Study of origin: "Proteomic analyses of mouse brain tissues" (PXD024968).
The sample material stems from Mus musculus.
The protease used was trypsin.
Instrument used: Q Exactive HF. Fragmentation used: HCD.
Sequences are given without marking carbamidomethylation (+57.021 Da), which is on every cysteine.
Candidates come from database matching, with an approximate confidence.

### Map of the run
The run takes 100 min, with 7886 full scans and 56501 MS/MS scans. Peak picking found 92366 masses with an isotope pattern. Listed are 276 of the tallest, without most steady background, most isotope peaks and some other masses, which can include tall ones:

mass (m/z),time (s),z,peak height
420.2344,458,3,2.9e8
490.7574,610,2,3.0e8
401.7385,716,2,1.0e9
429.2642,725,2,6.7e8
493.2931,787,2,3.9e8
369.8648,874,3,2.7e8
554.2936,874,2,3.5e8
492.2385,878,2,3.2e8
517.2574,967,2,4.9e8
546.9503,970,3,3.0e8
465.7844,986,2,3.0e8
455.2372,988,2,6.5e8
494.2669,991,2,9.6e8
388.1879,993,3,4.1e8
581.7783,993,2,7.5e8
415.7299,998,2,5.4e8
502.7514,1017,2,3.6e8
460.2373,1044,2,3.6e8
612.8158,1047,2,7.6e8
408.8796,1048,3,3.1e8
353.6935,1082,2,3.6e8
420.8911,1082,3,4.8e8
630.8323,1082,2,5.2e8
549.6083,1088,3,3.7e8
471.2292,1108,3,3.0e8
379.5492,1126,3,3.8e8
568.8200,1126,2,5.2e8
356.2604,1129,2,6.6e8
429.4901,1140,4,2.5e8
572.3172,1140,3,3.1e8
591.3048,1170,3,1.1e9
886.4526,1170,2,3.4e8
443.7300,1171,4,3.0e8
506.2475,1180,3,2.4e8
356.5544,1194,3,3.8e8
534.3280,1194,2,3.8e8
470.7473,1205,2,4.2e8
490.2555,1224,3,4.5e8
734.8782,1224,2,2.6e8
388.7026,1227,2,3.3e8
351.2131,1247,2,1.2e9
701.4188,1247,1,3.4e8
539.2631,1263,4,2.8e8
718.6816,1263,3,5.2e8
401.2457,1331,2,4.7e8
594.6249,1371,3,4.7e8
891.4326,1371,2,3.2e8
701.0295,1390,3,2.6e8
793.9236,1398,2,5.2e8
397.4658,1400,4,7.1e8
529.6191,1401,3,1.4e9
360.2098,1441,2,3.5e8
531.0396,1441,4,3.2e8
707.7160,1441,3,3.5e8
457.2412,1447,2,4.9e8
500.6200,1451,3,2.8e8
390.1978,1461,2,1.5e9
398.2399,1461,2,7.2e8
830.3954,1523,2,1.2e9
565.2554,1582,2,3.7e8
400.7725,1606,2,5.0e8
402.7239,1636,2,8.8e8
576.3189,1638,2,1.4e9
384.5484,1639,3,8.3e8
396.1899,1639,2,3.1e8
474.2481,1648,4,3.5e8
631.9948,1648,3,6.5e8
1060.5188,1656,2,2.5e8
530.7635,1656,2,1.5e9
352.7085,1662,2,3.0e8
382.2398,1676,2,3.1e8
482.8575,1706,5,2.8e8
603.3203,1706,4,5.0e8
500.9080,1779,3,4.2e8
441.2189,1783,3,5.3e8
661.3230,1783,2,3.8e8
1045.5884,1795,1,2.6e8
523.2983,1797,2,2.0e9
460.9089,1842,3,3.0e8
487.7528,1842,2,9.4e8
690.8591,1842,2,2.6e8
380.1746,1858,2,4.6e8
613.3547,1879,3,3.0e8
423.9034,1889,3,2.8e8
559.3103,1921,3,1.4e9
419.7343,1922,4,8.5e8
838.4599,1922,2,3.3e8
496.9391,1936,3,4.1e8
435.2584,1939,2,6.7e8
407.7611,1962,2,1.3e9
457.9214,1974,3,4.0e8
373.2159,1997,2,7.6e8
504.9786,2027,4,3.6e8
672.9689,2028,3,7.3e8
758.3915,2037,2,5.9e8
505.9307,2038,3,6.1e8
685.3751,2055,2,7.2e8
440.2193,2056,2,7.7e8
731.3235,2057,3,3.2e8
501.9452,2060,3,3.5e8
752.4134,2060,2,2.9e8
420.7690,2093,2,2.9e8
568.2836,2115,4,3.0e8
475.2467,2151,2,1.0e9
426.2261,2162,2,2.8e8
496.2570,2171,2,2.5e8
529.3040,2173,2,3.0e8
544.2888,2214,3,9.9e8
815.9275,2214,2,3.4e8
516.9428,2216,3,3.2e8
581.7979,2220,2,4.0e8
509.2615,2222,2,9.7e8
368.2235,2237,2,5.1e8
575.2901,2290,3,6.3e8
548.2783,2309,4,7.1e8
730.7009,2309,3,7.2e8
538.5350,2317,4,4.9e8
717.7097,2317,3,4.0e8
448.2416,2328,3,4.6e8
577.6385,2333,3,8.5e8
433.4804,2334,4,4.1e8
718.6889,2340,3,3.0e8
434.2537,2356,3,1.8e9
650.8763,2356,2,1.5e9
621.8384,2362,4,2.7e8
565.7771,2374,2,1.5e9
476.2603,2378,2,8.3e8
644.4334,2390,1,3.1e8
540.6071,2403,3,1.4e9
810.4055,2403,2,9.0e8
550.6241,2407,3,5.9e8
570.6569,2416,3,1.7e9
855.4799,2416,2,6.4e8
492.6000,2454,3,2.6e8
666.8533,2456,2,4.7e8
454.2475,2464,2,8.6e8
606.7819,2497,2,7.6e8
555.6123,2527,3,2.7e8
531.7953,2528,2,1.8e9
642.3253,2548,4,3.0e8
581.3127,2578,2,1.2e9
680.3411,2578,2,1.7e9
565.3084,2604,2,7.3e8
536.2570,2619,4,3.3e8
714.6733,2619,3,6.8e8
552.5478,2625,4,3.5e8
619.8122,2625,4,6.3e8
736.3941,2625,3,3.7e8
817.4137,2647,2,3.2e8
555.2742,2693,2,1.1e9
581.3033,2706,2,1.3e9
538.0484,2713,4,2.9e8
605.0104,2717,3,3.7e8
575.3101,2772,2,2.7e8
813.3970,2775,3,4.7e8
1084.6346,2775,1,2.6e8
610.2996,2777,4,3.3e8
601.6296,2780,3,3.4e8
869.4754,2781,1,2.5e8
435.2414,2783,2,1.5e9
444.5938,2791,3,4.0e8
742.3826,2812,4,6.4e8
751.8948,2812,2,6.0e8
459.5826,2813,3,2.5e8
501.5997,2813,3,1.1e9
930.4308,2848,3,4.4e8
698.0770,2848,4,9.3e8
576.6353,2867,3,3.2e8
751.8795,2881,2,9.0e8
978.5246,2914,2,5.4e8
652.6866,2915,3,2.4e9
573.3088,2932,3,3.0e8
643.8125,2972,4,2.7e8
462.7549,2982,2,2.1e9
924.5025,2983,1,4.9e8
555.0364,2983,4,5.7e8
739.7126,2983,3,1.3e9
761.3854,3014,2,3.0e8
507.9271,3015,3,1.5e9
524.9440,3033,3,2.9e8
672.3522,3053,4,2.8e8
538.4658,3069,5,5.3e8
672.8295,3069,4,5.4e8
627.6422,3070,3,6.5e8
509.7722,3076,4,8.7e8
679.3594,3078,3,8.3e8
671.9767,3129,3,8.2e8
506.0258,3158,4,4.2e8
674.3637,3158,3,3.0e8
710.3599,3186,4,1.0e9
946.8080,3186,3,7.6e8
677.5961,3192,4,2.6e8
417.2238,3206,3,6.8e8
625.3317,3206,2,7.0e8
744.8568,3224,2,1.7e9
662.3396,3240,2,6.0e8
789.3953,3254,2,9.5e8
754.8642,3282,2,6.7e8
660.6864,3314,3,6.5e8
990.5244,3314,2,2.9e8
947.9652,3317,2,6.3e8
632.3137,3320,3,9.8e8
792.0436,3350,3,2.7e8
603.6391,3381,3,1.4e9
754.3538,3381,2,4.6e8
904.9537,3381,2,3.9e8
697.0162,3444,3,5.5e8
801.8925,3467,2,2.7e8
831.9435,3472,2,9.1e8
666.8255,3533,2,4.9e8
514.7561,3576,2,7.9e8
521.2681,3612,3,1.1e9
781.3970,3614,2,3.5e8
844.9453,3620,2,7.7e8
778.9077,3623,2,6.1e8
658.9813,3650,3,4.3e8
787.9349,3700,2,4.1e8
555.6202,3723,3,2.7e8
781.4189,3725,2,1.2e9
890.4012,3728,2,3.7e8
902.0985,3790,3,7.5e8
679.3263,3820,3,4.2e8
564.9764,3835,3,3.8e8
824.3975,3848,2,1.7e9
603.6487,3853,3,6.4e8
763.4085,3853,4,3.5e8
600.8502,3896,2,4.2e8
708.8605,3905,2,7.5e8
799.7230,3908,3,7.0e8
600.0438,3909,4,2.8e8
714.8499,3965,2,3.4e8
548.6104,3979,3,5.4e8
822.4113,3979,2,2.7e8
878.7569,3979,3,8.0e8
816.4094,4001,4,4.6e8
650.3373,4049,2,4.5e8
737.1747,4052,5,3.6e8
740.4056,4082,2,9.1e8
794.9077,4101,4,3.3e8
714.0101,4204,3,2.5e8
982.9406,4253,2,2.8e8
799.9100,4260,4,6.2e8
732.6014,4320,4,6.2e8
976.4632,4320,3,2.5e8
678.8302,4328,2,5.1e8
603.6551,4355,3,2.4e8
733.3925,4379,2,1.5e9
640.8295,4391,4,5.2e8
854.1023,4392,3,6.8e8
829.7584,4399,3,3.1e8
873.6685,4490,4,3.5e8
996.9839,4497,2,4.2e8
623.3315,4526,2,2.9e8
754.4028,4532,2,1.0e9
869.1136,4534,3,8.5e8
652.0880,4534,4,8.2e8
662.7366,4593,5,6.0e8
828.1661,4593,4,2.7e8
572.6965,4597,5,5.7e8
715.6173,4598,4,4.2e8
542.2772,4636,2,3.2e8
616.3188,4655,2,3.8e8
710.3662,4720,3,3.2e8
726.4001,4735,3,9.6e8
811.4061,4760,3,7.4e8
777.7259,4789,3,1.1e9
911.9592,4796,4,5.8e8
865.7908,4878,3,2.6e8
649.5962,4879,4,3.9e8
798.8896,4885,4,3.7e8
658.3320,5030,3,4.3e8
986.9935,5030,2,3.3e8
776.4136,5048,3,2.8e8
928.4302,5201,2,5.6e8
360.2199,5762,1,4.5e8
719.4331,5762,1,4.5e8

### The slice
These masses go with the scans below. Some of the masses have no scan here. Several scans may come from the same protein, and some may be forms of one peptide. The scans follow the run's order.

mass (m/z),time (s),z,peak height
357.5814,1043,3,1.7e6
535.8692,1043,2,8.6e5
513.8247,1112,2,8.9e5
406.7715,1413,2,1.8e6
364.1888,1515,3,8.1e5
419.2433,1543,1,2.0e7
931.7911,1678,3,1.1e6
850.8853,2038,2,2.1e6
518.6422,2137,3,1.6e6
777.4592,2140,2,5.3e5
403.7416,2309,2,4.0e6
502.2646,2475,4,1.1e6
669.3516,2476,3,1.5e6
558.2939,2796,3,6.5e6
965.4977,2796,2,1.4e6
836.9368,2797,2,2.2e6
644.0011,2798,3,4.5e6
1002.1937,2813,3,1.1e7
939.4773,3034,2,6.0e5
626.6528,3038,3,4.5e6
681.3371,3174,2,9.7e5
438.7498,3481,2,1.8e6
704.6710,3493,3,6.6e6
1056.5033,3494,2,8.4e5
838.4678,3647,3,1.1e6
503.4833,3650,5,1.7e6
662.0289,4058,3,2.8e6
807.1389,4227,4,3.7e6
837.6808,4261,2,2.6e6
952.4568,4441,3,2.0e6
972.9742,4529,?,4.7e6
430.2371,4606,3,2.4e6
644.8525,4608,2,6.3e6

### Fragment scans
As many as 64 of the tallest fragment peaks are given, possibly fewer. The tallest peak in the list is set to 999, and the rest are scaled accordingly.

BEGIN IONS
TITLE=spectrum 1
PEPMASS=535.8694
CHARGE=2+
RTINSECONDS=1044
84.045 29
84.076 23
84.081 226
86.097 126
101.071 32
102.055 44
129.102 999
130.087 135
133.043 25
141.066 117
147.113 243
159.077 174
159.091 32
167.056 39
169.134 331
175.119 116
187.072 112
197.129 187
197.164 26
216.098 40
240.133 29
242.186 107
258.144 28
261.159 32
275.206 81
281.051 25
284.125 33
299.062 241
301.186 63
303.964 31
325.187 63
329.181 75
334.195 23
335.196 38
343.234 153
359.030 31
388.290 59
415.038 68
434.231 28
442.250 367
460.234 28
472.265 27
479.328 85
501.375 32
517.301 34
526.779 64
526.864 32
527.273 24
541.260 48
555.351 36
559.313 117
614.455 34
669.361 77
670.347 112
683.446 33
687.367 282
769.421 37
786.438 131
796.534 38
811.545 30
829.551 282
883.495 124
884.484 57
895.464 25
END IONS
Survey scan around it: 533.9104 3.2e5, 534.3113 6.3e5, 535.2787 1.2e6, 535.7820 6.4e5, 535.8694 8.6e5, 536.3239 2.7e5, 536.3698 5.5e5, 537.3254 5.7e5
Leading candidate: LKSQILLKK (99%)
Fragment assignments: 84.05 -> Q-NH3 immonium, 84.08 -> K-NH3 immonium, 86.10 -> L/I immonium, 101.07 -> Q immonium, 129.10 -> y1-H2O, 130.09 -> y1-NH3, 147.11 -> y1, 242.19 -> b2, 275.21 -> y2, 329.18 -> int SQI, 388.29 -> y3, 479.33 -> y8(2+), 501.38 -> y4, 526.86 -> precursor-H2O(2+), 614.46 -> y5, 683.45 -> b6, 796.53 -> b7, 811.55 -> y7-H2O, 829.55 -> y7
Probably co-isolated: GEPVQSEPVK (2+), giving 187.07 -> b2, 284.13 -> b3, 343.23 -> y3, 687.37 -> y6, 786.44 -> y7

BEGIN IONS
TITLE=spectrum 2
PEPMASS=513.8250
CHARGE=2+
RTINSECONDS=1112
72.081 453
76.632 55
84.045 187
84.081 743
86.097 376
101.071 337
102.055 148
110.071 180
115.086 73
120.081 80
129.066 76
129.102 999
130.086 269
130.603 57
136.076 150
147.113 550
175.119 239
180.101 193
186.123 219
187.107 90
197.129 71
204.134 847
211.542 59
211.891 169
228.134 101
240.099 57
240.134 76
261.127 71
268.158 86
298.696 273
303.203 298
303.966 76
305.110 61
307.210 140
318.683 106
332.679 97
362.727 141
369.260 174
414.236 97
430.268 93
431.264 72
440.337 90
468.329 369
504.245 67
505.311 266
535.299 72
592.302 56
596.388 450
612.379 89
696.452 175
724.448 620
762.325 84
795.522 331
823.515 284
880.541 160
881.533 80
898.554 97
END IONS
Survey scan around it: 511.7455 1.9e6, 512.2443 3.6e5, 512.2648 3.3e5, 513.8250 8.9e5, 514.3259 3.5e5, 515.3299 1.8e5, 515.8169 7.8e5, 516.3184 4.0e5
Leading candidate: RLVVQQVGK (99%)
Fragment assignments: 72.08 -> V immonium, 84.05 -> Q-NH3 immonium, 84.08 -> K-NH3 immonium, 86.10 -> L/I immonium, 101.07 -> Q immonium, 129.10 -> y1-H2O, 130.09 -> y1-NH3, 147.11 -> y1, 186.12 -> y2-H2O, 187.11 -> y2-NH3, 204.13 -> y2, 228.13 -> int VQ, 298.70 -> b5(2+), 303.20 -> y3, 362.73 -> b6(2+), 369.26 -> b3, 414.24 -> y4-NH3, 431.26 -> y4, 440.34 -> a4, 468.33 -> b4, 505.31 -> precursor-NH3(2+), 596.39 -> b5, 696.45 -> a6, 724.45 -> b6, 795.52 -> a7, 823.52 -> b7, 880.54 -> b8

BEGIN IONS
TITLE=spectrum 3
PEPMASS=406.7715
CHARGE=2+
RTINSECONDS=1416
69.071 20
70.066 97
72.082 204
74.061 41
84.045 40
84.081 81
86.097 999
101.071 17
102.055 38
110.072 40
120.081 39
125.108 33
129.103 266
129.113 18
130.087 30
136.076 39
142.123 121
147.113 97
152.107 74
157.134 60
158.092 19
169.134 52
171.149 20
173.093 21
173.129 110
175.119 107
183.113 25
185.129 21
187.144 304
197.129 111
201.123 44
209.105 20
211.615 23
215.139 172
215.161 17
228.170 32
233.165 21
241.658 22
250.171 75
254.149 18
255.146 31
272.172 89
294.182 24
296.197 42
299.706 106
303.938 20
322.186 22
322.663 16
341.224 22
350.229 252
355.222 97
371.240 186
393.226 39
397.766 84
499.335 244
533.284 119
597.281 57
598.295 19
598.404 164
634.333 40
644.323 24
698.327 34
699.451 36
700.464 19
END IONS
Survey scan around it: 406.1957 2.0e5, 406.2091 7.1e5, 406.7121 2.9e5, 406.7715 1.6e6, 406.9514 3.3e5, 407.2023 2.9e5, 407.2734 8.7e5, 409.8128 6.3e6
Leading candidate: LTVKVPR (99%)
Fragment assignments: 70.07 -> P immonium, 72.08 -> V immonium, 74.06 -> T immonium, 84.08 -> K-NH3 immonium, 86.10 -> L/I immonium, 129.11 -> R immonium, 158.09 -> y1-NH3, 173.13 -> int TV-CO, 175.12 -> y1, 183.11 -> int TV-H2O, 187.14 -> a2, 197.13 -> b2-H2O, 201.12 -> int TV, 215.14 -> b2, 228.17 -> int VK, 241.66 -> y4-NH3(2+), 250.17 -> y4(2+), 255.15 -> y2-NH3, 272.17 -> y2, 296.20 -> b3-H2O, 299.71 -> y5(2+), 341.22 -> y6-H2O(2+), 350.23 -> y6(2+), 371.24 -> y3, 397.77 -> precursor-H2O(2+), 499.34 -> y4, 598.40 -> y5, 699.45 -> y6

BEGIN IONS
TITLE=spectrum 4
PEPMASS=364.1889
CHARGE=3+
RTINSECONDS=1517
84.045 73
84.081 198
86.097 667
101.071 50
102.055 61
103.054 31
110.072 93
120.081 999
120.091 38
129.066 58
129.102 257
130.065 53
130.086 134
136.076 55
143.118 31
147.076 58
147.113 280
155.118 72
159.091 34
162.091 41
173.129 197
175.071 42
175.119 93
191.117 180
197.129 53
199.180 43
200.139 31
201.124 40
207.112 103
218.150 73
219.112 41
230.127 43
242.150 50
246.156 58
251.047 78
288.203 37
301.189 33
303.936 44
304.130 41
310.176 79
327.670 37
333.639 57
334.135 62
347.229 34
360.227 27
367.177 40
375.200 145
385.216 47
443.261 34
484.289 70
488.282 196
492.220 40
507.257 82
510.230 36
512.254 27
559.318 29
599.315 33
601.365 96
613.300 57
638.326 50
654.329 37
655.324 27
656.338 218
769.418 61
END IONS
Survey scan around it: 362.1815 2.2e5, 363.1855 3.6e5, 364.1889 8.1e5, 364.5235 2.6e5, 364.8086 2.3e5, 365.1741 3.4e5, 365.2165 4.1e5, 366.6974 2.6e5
Leading candidate: FSSLGDHSLK (99%)
Fragment assignments: 84.08 -> K-NH3 immonium, 86.10 -> L/I immonium, 110.07 -> H immonium, 120.08 -> F immonium, 129.10 -> y1-H2O, 130.09 -> y1-NH3, 147.08 -> int SS-CO, 147.11 -> y1, 173.13 -> int SL-CO, 175.07 -> int SS, 201.12 -> int SL, 207.11 -> a2, 304.13 -> b3-H2O, 347.23 -> y3, 385.22 -> y7(2+), 484.29 -> y4, 599.32 -> y5, 638.33 -> y6-H2O, 656.34 -> y6, 769.42 -> y7

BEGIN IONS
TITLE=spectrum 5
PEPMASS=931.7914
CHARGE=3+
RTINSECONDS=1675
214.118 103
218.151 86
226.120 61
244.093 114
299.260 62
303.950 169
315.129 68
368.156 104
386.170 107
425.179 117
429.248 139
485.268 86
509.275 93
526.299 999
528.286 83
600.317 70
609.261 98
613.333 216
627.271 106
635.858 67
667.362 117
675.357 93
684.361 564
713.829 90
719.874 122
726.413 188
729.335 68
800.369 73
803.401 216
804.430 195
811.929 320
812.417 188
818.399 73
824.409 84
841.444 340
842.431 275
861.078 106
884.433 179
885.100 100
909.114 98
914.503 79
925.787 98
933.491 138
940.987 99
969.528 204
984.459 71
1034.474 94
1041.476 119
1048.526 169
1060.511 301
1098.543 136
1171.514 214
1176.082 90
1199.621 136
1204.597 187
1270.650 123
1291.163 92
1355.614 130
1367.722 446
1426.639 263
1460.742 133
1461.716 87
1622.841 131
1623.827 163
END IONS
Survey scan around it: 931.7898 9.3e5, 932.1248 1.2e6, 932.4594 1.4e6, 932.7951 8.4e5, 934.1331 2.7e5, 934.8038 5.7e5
Leading candidate: AAAGDGPSASEKEPSAPATEKDLSPPNAK (99%)
Fragment assignments: 214.12 -> b3, 218.15 -> y2, 244.09 -> int AGD, 315.13 -> int AAGD, 368.16 -> b5-H2O, 386.17 -> b5, 425.18 -> b6-H2O, 429.25 -> y4, 485.27 -> y9(2+), 509.28 -> y5-NH3, 526.30 -> y5, 600.32 -> y11(2+), 609.26 -> b8-H2O, 613.33 -> y6, 627.27 -> b8, 675.36 -> y13-H2O(2+), 684.36 -> y13(2+), 713.83 -> b16(2+), 719.87 -> y14(2+), 726.41 -> y7, 803.40 -> y16-NH3(2+), 811.93 -> y16(2+), 824.41 -> y8-NH3, 841.44 -> y8, 884.43 -> y27(3+), 925.79 -> precursor-H2O(3+), 969.53 -> y9, 1034.47 -> b22(2+), 1048.53 -> y20(2+), 1171.51 -> b13, 1176.08 -> y23(2+), 1199.62 -> y11, 1204.60 -> y24(2+), 1270.65 -> y12, 1355.61 -> b15, 1367.72 -> y13, 1426.64 -> b16, 1622.84 -> y16

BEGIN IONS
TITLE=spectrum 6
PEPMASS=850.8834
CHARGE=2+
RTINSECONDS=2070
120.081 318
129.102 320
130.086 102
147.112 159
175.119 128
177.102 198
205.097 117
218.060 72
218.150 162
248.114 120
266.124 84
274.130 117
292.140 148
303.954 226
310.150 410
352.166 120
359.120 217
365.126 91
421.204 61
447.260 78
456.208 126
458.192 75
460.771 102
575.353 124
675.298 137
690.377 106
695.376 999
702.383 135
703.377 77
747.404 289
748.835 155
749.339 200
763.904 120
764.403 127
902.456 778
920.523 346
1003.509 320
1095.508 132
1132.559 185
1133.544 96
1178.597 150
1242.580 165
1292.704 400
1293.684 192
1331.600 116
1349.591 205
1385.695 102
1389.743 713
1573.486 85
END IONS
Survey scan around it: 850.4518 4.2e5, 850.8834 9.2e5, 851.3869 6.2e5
Leading candidate: GFFGCETPDDKTQAK (99%)
Fragment assignments: 120.08 -> F immonium, 129.10 -> y1-H2O, 130.09 -> y1-NH3, 147.11 -> y1, 177.10 -> a2, 205.10 -> b2, 218.15 -> y2, 352.17 -> b3, 365.13 -> int FGC, 447.26 -> y4, 456.21 -> int PDDK, 575.35 -> y5, 675.30 -> y12(2+), 690.38 -> y6, 748.84 -> y13(2+), 749.34 -> y13(2+)+i, 902.46 -> y8, 1003.51 -> y9, 1132.56 -> y10, 1331.60 -> y12-H2O, 1349.59 -> y12
Probably co-isolated: DDQVFSM[Oxidation]NPPKYDK (2+), giving 359.12 -> b3, 747.40 -> y6, 1095.51 -> y9, 1242.58 -> y10

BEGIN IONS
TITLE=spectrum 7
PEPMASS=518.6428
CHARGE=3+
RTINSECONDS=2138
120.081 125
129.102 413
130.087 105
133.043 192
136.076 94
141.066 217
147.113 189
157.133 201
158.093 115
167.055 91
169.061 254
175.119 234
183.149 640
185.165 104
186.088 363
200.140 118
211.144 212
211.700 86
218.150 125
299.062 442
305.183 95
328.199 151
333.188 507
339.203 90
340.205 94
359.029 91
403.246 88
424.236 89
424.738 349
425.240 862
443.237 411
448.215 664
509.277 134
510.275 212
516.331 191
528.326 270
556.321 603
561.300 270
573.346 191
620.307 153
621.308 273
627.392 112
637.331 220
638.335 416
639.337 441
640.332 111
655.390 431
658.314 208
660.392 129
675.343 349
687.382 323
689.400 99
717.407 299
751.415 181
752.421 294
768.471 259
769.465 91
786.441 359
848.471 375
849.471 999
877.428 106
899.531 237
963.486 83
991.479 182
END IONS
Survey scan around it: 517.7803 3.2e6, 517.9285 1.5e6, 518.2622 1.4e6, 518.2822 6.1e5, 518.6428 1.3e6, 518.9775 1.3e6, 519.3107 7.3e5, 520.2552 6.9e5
Leading candidate: RTGQIVLVNNIQAK (99%)
Fragment assignments: 129.10 -> y1-H2O, 130.09 -> y1-NH3, 147.11 -> y1, 158.09 -> b3(2+), 200.14 -> y2-H2O, 218.15 -> y2, 328.20 -> b6(2+), 443.24 -> b4, 528.33 -> a5, 556.32 -> b5, 627.39 -> a6, 655.39 -> b6, 687.38 -> y6, 768.47 -> b7, 786.44 -> y7, 899.53 -> y8

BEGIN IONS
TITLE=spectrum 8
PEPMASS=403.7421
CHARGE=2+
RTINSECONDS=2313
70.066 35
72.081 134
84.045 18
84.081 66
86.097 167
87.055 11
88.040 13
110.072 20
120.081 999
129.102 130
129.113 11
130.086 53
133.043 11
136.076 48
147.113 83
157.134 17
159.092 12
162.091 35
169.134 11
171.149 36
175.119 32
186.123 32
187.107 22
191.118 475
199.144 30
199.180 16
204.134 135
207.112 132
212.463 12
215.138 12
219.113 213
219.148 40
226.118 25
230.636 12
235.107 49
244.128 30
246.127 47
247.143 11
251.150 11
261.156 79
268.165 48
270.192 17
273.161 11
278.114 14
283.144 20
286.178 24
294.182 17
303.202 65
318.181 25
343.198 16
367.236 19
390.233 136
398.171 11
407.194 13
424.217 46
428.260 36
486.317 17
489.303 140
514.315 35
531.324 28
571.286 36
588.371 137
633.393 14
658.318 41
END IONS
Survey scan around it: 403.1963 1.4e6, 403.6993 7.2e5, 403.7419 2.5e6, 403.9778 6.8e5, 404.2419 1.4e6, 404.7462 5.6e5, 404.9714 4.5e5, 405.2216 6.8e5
Leading candidate: AFVVSVGK (99%)
Fragment assignments: 72.08 -> V immonium, 84.08 -> K-NH3 immonium, 120.08 -> F immonium, 129.10 -> y1-H2O, 130.09 -> y1-NH3, 147.11 -> y1, 171.15 -> int VV-CO, 186.12 -> y2-H2O, 187.11 -> y2-NH3, 191.12 -> a2, 199.14 -> int VV, 204.13 -> y2, 219.11 -> b2, 219.15 -> int FV-CO, 226.12 -> int SVG-H2O, 244.13 -> int SVG, 247.14 -> int FV, 286.18 -> y3-NH3, 303.20 -> y3, 318.18 -> b3, 343.20 -> int VSVG, 390.23 -> y4, 489.30 -> y5, 588.37 -> y6

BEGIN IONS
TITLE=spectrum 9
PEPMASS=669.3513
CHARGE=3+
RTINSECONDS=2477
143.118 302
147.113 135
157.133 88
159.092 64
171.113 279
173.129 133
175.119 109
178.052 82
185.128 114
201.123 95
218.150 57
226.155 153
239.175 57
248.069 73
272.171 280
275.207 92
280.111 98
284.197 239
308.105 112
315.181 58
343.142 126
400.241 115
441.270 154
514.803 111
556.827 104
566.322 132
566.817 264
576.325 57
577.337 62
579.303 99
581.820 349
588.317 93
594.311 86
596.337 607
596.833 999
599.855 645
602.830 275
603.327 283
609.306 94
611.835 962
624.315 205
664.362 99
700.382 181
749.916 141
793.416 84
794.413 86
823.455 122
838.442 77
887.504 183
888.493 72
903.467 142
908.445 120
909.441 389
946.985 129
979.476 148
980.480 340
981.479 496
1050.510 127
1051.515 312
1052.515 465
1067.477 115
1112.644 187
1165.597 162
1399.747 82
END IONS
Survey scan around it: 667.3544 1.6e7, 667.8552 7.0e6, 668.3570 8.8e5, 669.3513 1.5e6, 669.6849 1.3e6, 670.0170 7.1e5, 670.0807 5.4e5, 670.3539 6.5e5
Leading candidate: LSCFVTGEPKPETVWKK (99%)
Fragment assignments: 147.11 -> y1, 159.09 -> W immonium, 173.13 -> a2, 201.12 -> b2, 272.17 -> y4-NH3(2+), 275.21 -> y2, 343.14 -> b3-H2O, 556.83 -> y9(2+), 700.38 -> y12(2+), 749.92 -> y13(2+), 823.46 -> y14(2+), 887.50 -> y7, 903.47 -> y15(2+), 946.99 -> y16(2+), 1112.64 -> y9, 1399.75 -> y12

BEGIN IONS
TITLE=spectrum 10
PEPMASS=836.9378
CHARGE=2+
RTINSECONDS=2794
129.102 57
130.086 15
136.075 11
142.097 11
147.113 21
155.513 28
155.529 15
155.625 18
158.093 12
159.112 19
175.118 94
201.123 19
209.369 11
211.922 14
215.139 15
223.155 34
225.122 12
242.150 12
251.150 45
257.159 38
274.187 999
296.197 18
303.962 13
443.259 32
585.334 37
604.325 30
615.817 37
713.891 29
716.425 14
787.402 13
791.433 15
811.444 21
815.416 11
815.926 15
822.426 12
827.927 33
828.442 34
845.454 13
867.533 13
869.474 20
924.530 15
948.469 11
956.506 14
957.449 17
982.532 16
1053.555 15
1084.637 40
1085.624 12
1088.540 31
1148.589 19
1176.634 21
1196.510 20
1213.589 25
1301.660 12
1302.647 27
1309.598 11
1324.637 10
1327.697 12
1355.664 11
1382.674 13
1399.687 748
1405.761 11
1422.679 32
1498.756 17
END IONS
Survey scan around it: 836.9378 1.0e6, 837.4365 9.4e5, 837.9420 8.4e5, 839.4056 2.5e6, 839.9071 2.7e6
Leading candidate: VTLECELSRPVDVR (90%)
Fragment assignments: 158.09 -> y1-NH3, 175.12 -> y1, 201.12 -> b2, 215.14 -> int TL, 257.16 -> y2-NH3, 274.19 -> y2, 296.20 -> b3-H2O, 585.33 -> y5, 615.82 -> y10(2+), 787.40 -> y13(2+), 811.44 -> y7-NH3, 827.93 -> precursor-H2O(2+), 924.53 -> y8-NH3, 1088.54 -> b9, 1213.59 -> y10-NH3, 1399.69 -> b12, 1498.76 -> b13

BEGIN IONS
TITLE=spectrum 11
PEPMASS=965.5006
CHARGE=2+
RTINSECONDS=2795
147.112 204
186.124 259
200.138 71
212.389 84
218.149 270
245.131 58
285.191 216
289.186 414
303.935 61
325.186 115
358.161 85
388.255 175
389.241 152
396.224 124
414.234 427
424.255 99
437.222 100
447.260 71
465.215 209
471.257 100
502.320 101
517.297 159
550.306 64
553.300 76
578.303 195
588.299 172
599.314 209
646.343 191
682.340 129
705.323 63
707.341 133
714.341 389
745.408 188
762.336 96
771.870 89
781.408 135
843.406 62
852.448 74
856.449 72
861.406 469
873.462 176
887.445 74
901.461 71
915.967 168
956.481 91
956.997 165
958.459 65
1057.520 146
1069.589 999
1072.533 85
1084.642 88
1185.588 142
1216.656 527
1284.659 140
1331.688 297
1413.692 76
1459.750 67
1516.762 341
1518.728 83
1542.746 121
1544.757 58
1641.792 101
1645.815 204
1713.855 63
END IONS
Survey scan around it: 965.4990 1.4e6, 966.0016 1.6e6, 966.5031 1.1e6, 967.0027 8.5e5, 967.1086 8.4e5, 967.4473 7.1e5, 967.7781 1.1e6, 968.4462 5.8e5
Leading candidate: VGKEGQDFPVQVEEVAAK (99%)
Fragment assignments: 147.11 -> y1, 186.12 -> int GK, 200.14 -> y2-H2O, 218.15 -> y2, 285.19 -> b3, 289.19 -> y3, 325.19 -> int PVQ, 358.16 -> int VEE, 388.26 -> y4, 396.22 -> b4-H2O, 414.23 -> b4, 424.26 -> int PVQV, 471.26 -> b5, 517.30 -> y5, 553.30 -> int PVQVE, 599.31 -> b6, 646.34 -> y6, 682.34 -> int PVQVEE, 707.34 -> b13(2+), 714.34 -> b7, 745.41 -> y7, 771.87 -> b14(2+), 843.41 -> b8-H2O, 856.45 -> y8-NH3, 861.41 -> b8, 873.46 -> y8, 887.45 -> y16(2+), 915.97 -> y17(2+), 956.48 -> precursor-H2O(2+), 957.00 -> precursor-NH3(2+), 958.46 -> b9, 1057.52 -> b10, 1069.59 -> y10, 1185.59 -> b11, 1216.66 -> y11, 1284.66 -> b12, 1331.69 -> y12, 1413.69 -> b13, 1459.75 -> y13, 1516.76 -> y14, 1542.75 -> b14, 1641.79 -> b15, 1645.82 -> y15

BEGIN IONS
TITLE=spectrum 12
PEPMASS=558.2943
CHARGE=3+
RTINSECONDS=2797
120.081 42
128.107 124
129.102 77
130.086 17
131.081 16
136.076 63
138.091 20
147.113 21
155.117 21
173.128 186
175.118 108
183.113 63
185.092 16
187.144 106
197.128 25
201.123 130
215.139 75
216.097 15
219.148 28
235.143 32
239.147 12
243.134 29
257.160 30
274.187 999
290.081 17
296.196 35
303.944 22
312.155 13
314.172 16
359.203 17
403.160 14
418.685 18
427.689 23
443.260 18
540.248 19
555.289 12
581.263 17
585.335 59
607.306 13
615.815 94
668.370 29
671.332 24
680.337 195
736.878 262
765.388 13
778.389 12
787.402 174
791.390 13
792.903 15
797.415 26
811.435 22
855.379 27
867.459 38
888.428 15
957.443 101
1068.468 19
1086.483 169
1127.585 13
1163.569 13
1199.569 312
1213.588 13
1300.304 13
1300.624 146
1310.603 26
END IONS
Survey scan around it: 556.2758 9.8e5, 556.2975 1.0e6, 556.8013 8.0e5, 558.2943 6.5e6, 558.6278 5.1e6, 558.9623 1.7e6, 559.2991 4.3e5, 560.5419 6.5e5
The same neutral mass as scan 10, in a different charge state and at about the same time. Shared peaks include scan 10's b2, y1, y2, y5, y10(2+) and y13(2+).
Leading candidate: VTLECELSRPVDVR (99%)
Fragment assignments: 173.13 -> a2, 175.12 -> y1, 183.11 -> b2-H2O, 187.14 -> int TL-CO, 197.13 -> int PV, 201.12 -> b2, 215.14 -> int TL, 243.13 -> int LE, 257.16 -> y2-NH3, 274.19 -> y2, 290.08 -> int EC, 296.20 -> b3-H2O, 312.16 -> int PVD, 314.17 -> int VDV, 403.16 -> int LEC, 585.34 -> y5, 607.31 -> y10-NH3(2+), 615.82 -> y10(2+), 671.33 -> y11-H2O(2+), 680.34 -> y11(2+), 736.88 -> y12(2+), 778.39 -> y13-H2O(2+), 787.40 -> y13(2+), 811.44 -> y7-NH3, 1213.59 -> y10-NH3

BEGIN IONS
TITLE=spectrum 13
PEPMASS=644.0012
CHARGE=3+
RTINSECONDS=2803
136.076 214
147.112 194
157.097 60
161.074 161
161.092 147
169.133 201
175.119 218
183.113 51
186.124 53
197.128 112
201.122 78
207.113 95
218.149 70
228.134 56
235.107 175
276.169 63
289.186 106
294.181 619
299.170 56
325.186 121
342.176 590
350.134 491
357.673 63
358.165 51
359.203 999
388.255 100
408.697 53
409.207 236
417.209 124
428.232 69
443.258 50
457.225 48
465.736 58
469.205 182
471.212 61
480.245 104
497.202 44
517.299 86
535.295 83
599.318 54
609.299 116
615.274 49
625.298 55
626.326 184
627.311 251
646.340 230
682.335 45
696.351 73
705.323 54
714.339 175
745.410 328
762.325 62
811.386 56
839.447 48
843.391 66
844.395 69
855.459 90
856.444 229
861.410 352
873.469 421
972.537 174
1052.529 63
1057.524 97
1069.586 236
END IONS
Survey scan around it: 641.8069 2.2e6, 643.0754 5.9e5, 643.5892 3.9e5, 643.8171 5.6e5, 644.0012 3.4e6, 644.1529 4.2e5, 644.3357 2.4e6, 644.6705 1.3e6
The same neutral mass as scan 11, at another charge and at about the same time. Recurring here: that scan's y2, y3, y4, y5, y6, y7, y8 and y10.
Leading candidate: VGKEGQDFPVQVEEVAAK (99%)
Fragment assignments: 147.11 -> y1, 157.10 -> b2, 201.12 -> y2-NH3, 218.15 -> y2, 289.19 -> y3, 325.19 -> int PVQ, 357.67 -> b7(2+), 388.26 -> y4, 428.23 -> y8-H2O(2+), 457.23 -> int VEEV, 517.30 -> y5, 535.30 -> y10(2+), 599.32 -> b6, 646.34 -> y6, 682.34 -> int PVQVEE, 714.34 -> b7, 745.41 -> y7, 843.39 -> b8-H2O, 844.40 -> b8-H2O+i, 855.46 -> y8-H2O, 856.44 -> y8-NH3, 861.41 -> b8, 873.47 -> y8, 972.54 -> y9, 1057.52 -> b10, 1069.59 -> y10

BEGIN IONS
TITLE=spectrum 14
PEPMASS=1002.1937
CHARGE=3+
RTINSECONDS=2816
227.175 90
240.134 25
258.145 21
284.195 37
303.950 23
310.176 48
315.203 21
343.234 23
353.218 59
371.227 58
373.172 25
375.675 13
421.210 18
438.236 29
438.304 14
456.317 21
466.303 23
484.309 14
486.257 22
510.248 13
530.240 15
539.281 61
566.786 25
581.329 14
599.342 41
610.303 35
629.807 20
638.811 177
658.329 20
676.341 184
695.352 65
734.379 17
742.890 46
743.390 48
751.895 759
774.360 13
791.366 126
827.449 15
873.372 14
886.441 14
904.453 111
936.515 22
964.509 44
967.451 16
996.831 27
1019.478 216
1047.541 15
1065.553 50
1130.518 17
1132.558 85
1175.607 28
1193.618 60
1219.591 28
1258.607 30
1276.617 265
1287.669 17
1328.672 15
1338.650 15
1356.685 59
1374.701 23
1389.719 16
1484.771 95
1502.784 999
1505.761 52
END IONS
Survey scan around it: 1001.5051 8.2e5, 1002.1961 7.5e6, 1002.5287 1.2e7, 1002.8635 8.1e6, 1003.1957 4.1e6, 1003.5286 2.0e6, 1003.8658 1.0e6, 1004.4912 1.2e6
Leading candidate: no confident match

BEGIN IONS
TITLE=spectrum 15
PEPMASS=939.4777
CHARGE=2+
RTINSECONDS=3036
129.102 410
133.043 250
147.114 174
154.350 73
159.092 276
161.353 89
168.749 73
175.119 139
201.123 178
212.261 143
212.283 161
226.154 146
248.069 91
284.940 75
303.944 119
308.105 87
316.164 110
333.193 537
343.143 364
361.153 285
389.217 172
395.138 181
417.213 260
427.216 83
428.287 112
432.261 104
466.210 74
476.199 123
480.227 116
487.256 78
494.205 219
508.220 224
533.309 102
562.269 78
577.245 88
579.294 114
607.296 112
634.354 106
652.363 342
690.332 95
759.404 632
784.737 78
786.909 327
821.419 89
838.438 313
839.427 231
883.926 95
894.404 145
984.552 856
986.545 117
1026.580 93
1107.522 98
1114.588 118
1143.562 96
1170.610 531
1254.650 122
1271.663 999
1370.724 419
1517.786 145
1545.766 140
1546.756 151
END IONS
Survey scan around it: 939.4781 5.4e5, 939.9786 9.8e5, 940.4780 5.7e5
Compared with scan 9, this peptide measures about 128.09 Da lighter. The peaks in common include that scan's b2 and y1. Shifted by that mass, divided by the ion's charge: scan 9's y7 to 759.40 (y6 here), y9 to 984.55 (y8 here), y12 to 1271.66 (y11 here), y15(2+) to 839.43 (y14(2+) here).
Leading candidate: LSCFVTGEPKPETVWK (99%)
Fragment assignments: 129.10 -> y1-H2O, 133.04 -> C(cam) immonium, 147.11 -> y1, 159.09 -> W immonium, 201.12 -> b2, 226.15 -> int PK, 248.07 -> int SC, 308.11 -> int CF, 316.16 -> y2-NH3, 333.19 -> y2, 343.14 -> b3-H2O, 361.15 -> b3, 395.14 -> int SCF, 427.22 -> int PETV, 432.26 -> y3, 480.23 -> a4, 494.21 -> int SCFV, 508.22 -> b4, 533.31 -> y4, 579.29 -> a5, 607.30 -> b5, 652.36 -> int PKPETV, 690.33 -> b6-H2O, 759.40 -> y6, 839.43 -> y14(2+), 894.40 -> b8, 984.55 -> y8, 1170.61 -> y10, 1254.65 -> y11-NH3, 1271.66 -> y11, 1370.72 -> y12, 1517.79 -> y13, 1545.77 -> b14, 1546.76 -> b14+i

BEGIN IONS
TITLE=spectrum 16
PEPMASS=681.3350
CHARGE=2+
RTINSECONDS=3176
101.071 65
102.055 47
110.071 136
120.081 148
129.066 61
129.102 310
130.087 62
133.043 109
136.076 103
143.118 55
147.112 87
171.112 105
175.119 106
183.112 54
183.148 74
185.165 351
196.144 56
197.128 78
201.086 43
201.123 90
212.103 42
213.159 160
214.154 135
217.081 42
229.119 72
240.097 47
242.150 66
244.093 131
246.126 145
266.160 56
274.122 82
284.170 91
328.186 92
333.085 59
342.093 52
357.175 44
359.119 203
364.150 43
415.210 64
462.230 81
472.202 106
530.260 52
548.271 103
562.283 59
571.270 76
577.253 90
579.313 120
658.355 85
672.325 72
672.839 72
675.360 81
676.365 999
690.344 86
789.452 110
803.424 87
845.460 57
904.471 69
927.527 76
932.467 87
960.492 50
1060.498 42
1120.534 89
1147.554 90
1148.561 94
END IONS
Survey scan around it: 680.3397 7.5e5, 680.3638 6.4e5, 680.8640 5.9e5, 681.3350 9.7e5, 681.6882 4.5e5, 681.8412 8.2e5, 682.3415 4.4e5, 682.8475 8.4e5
Leading candidate: QICDGILFMHK (90%)
Fragment assignments: 101.07 -> a1, 110.07 -> H immonium, 120.08 -> F immonium, 129.10 -> y1-H2O, 130.09 -> y1-NH3, 133.04 -> C(cam) immonium, 147.11 -> y1, 214.15 -> a2, 242.15 -> b2, 266.16 -> y2-H2O, 284.17 -> y2, 415.21 -> y3, 562.28 -> y4, 672.33 -> precursor-H2O(2+), 675.36 -> y5, 845.46 -> y7, 960.49 -> y8, 1060.50 -> b9-H2O, 1120.53 -> y9

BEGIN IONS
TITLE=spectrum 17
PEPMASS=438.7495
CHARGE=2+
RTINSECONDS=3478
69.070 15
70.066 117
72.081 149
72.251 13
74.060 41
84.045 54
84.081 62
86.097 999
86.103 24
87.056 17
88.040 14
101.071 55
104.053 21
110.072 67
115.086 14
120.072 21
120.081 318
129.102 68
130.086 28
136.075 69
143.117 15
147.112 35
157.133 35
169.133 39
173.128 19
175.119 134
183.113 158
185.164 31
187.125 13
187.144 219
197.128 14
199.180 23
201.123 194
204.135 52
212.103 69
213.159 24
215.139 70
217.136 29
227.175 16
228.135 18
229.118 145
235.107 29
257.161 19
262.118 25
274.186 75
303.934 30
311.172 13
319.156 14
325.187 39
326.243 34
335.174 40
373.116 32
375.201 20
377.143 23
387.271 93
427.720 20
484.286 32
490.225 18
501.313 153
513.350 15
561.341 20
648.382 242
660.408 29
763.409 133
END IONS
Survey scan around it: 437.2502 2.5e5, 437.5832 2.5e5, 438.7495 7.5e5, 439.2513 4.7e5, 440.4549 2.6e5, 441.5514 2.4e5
Leading candidate: LDFNLVR (99%)
Fragment assignments: 72.08 -> V immonium, 86.10 -> L/I immonium, 87.06 -> N immonium, 88.04 -> D immonium, 120.08 -> F immonium, 175.12 -> y1, 185.16 -> int LV-CO, 201.12 -> a2, 213.16 -> int LV, 228.14 -> int NL, 229.12 -> b2, 257.16 -> y2-NH3, 262.12 -> int FN, 274.19 -> y2, 375.20 -> int FNL, 377.14 -> int DFN, 387.27 -> y3, 484.29 -> y4-NH3, 490.23 -> b4, 501.31 -> y4, 648.38 -> y5, 763.41 -> y6

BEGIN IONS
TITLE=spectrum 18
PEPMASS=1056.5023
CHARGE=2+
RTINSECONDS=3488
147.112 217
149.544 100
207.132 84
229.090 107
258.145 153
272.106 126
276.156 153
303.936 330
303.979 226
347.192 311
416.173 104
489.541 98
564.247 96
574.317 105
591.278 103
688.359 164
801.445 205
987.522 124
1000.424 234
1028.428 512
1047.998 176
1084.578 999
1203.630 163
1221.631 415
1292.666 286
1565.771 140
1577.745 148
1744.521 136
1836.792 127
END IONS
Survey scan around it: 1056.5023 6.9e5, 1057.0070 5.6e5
Leading candidate: MSAEQCLAHPWLNNLAEK (99%)
Fragment assignments: 147.11 -> y1, 229.09 -> int NN, 258.15 -> y2-H2O, 272.11 -> b3-H2O, 276.16 -> y2, 347.19 -> y3, 574.32 -> y5, 688.36 -> y6, 801.45 -> y7, 987.52 -> y8, 1028.43 -> b9, 1048.00 -> precursor-NH3(2+), 1084.58 -> y9, 1203.63 -> y10-H2O, 1221.63 -> y10, 1292.67 -> y11, 1565.77 -> y13

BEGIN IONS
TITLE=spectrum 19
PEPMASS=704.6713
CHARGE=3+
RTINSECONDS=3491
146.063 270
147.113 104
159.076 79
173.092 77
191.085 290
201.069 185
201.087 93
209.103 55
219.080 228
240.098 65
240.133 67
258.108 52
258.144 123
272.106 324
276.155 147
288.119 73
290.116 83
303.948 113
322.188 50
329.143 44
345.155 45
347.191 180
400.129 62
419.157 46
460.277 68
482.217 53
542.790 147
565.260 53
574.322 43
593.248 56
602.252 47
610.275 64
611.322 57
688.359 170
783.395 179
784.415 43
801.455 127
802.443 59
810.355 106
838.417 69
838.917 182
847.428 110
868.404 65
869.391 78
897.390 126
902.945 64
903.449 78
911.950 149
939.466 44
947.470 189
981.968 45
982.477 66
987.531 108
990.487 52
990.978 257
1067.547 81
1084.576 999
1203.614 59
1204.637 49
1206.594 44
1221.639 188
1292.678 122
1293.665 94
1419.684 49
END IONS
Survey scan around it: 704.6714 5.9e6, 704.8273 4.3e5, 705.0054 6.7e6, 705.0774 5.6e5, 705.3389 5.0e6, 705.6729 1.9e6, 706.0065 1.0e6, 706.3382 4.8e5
Same neutral mass as scan 18, at another charge and at about the same time. The peaks in common include that scan's y3, y5, y6, y7, y8, y9, y10 and y11.
Leading candidate: MSAEQCLAHPWLNNLAEK (99%)
Fragment assignments: 147.11 -> y1, 159.08 -> int SA, 173.09 -> int AE-CO, 191.09 -> a2, 201.07 -> b2-H2O, 201.09 -> int AE, 209.10 -> int AH, 219.08 -> b2, 240.10 -> int EQ-H2O, 258.11 -> int EQ, 258.14 -> y2-H2O, 272.11 -> b3-H2O, 276.16 -> y2, 288.12 -> int SAE, 290.12 -> b3, 322.19 -> int LAH, 329.14 -> int AEQ, 347.19 -> y3, 419.16 -> b4, 460.28 -> y4, 482.22 -> int CLAH, 542.79 -> y9(2+), 574.32 -> y5, 611.32 -> y10(2+), 688.36 -> y6, 783.40 -> y13(2+), 784.42 -> y7-NH3, 801.46 -> y7, 838.42 -> y14-H2O(2+), 838.92 -> y14-NH3(2+), 847.43 -> y14(2+), 902.95 -> y15-H2O(2+), 903.45 -> y15-NH3(2+), 911.95 -> y15(2+), 947.47 -> y16(2+), 981.97 -> y17-H2O(2+), 982.48 -> y17-NH3(2+), 987.53 -> y8, 990.98 -> y17(2+), 1067.55 -> y9-NH3, 1084.58 -> y9, 1203.61 -> y10-H2O, 1221.64 -> y10, 1292.68 -> y11

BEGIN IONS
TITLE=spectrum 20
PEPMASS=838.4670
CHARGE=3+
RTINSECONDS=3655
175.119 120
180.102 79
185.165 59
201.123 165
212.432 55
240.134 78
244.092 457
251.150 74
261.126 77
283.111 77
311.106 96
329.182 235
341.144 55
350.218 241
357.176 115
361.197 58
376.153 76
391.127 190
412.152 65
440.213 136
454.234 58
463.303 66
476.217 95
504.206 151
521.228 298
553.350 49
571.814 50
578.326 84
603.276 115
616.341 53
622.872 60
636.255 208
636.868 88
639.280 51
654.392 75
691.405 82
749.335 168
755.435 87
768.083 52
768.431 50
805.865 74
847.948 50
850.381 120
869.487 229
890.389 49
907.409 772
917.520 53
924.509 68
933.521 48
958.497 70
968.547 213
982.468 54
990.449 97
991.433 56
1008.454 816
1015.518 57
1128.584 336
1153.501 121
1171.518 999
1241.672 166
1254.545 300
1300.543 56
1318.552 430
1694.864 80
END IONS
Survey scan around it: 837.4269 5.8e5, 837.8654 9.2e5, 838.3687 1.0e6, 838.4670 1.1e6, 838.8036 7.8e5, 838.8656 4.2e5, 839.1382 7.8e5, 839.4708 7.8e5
Leading candidate: VLHLDLKPENILCVNTTGHLVK (99%)
Fragment assignments: 185.17 -> a2, 341.14 -> int PEN, 350.22 -> b3, 357.18 -> int ENI, 463.30 -> b4, 553.35 -> y5, 571.81 -> b10-NH3(2+), 578.33 -> b5, 636.87 -> b11(2+), 654.39 -> y6, 691.41 -> b6, 755.44 -> y7, 847.95 -> y15(2+), 869.49 -> y8, 968.55 -> y9, 1128.58 -> y10, 1241.67 -> y11, 1694.86 -> y15

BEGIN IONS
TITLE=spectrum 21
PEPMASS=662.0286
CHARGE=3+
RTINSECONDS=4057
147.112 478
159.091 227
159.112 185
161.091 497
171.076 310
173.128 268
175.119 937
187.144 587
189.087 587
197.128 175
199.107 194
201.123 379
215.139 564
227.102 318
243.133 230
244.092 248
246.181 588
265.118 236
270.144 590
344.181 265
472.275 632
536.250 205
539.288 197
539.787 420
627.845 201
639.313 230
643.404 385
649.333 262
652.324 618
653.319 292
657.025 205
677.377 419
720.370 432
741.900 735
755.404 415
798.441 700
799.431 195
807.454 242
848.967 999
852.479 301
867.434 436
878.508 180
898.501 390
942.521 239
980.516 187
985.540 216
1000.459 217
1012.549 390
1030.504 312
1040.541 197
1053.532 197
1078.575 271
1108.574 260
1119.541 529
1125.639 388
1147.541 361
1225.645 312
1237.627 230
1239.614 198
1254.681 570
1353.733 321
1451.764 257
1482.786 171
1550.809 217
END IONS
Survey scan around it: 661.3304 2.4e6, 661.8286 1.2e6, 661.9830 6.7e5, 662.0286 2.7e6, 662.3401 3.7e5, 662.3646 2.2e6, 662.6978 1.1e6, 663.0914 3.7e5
Leading candidate: TSVTLEVELTRPWPEVK (99%)
Fragment assignments: 147.11 -> y1, 159.09 -> W immonium, 161.09 -> a2, 171.08 -> b2-H2O, 173.13 -> int VT-CO, 187.14 -> int TL-CO, 189.09 -> b2, 197.13 -> int TL-H2O, 199.11 -> int PE-CO, 201.12 -> int VT, 215.14 -> int TL, 227.10 -> int PE, 243.13 -> int LE, 246.18 -> y2, 270.14 -> b3-H2O, 344.18 -> int TLE, 472.28 -> y4, 627.85 -> y10(2+), 677.38 -> y11(2+), 741.90 -> y12(2+), 755.40 -> y6, 798.44 -> y13(2+), 848.97 -> y14(2+), 898.50 -> y15(2+), 1012.55 -> y8, 1125.64 -> y9, 1254.68 -> y10, 1482.79 -> y12

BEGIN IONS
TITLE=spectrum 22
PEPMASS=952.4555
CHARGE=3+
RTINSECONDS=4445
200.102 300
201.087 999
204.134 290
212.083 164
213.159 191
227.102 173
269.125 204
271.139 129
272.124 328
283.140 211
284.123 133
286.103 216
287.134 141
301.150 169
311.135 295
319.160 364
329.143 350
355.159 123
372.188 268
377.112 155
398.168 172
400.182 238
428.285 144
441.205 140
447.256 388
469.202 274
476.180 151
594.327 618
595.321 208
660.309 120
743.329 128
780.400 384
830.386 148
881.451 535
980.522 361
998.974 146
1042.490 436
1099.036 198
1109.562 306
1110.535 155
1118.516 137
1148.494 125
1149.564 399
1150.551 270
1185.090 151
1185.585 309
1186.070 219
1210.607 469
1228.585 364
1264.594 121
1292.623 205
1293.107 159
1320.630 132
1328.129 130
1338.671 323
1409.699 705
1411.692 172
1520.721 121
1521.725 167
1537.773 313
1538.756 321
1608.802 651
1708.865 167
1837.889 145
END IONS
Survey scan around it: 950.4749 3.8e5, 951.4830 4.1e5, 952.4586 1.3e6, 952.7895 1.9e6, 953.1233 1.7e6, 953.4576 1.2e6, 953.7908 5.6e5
Leading candidate: AEAGASATLSCEVAQAQTEVTWFKDGK (99%)
Fragment assignments: 200.10 -> int AQ, 201.09 -> b2, 204.13 -> y2, 271.14 -> int AQA, 272.12 -> b3, 287.13 -> int AGAS, 301.15 -> y3-H2O, 311.14 -> b4-H2O, 319.16 -> y3, 329.14 -> b4, 372.19 -> a5, 377.11 -> int SCE, 400.18 -> b5, 447.26 -> y4, 469.20 -> b6-H2O, 476.18 -> int SCEV, 594.33 -> y5, 780.40 -> y6, 881.45 -> y7, 980.52 -> y8, 998.97 -> y17(2+), 1042.49 -> y18(2+), 1099.04 -> y19(2+), 1109.56 -> y9, 1148.49 -> b12, 1149.56 -> y20(2+), 1185.09 -> y21(2+), 1185.59 -> y21(2+)+i, 1210.61 -> y10, 1228.59 -> y22(2+), 1292.62 -> y24(2+), 1328.13 -> y25(2+), 1338.67 -> y11, 1409.70 -> y12, 1520.72 -> y13-NH3, 1521.73 -> y13-NH3+i, 1537.77 -> y13, 1608.80 -> y14

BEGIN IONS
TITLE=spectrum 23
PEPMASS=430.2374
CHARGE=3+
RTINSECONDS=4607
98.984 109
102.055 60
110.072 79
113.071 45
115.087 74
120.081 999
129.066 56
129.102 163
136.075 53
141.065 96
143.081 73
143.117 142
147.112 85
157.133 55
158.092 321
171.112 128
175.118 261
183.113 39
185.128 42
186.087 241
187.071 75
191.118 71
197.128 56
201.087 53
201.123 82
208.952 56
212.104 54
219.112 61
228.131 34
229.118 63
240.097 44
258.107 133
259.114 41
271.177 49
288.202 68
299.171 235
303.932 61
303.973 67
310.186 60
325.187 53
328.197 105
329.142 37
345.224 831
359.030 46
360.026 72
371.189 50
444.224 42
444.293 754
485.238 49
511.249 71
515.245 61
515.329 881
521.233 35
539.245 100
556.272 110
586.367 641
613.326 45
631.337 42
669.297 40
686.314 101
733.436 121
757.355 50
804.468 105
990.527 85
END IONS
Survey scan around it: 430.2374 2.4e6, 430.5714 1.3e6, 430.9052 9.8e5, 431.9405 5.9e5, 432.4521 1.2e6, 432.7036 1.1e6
Leading candidate: NAIGEAFAAVGLR (99%)
Fragment assignments: 102.06 -> E immonium, 115.09 -> int AA-CO, 120.08 -> F immonium, 143.08 -> int AA, 143.12 -> int IG-CO, 157.13 -> int AI-CO, 158.09 -> a2, 171.11 -> int IG, 175.12 -> y1, 185.13 -> int AI, 186.09 -> b2, 187.07 -> int GE, 191.12 -> int AF-CO, 201.09 -> int EA, 219.11 -> int AF, 240.10 -> int GEA-H2O, 258.11 -> int GEA, 271.18 -> a3, 288.20 -> y2, 299.17 -> b3, 328.20 -> y3-NH3, 345.22 -> y3, 371.19 -> int AIGE, 444.29 -> y4, 485.24 -> b5, 515.33 -> y5, 539.25 -> b6-NH3, 556.27 -> b6, 586.37 -> y6, 686.31 -> b7-NH3, 733.44 -> y7, 757.36 -> b8-NH3, 804.47 -> y8, 990.53 -> y10

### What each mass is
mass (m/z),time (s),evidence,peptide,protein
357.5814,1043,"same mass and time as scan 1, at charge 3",LKSQILLKK,Mylk2
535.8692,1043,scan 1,LKSQILLKK,Mylk2
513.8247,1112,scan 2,RLVVQQVGK,Obscn
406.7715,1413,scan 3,LTVKVPR,Obscn
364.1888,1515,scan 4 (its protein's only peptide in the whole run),FSSLGDHSLK,Map4 (rests on one peptide)
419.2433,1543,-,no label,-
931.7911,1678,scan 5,AAAGDGPSASEKEPSAPATEKDLSPPNAK,Mylk2
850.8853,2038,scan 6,GFFGCETPDDKTQAK,Obscn
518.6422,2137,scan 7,RTGQIVLVNNIQAK,Dhrs7c
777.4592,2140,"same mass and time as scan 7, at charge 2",RTGQIVLVNNIQAK,Dhrs7c
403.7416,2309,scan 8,AFVVSVGK,Obscn
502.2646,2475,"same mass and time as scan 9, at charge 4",LSCFVTGEPKPETVWKK,Obscn
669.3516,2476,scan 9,LSCFVTGEPKPETVWKK,Obscn
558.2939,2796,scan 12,VTLECELSRPVDVR,Obscn
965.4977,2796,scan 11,VGKEGQDFPVQVEEVAAK,Obscn
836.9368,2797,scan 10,VTLECELSRPVDVR,Obscn
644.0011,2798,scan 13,VGKEGQDFPVQVEEVAAK,Obscn
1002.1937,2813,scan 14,no label,-
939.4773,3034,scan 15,LSCFVTGEPKPETVWK,Obscn
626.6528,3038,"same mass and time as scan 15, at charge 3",LSCFVTGEPKPETVWK,Obscn
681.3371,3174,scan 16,QICDGILFMHK,Mylk2
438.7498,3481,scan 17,LDFNLVR,Atic
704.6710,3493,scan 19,MSAEQCLAHPWLNNLAEK,Mylk2
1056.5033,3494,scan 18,MSAEQCLAHPWLNNLAEK,Mylk2
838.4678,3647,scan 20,VLHLDLKPENILCVNTTGHLVK,Mylk2
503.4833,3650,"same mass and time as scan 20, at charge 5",VLHLDLKPENILCVNTTGHLVK,Mylk2
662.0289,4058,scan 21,TSVTLEVELTRPWPEVK,Obscn
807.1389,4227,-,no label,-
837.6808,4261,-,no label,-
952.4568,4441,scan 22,AEAGASATLSCEVAQAQTEVTWFKDGK,Obscn
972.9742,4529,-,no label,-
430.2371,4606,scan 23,NAIGEAFAAVGLR,Obscn
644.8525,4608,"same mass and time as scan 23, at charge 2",NAIGEAFAAVGLR,Obscn

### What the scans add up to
- Scans 1, 5, 16, 18, 19 and 20: 5 peptides of Myosin light chain kinase 2, skeletal/cardiac muscle (Mylk2, Q8VCR8). These scans cover residues 23-51, 406-416, 419-440, 546-563 and 571-579 of its 613 residues.
- Scans 2, 3, 6, 8, 9, 10, 11, 12, 13, 15, 21, 22 and 23: 11 peptides of Obscurin (Obscn, A2AAJ9). These scans cover residues 17-24, 85-97, 255-271, 967-993, 2023-2031, 2226-2243, 2324-2330, 2436-2452, 2488-2502 and 2616-2629 of its 8886 residues.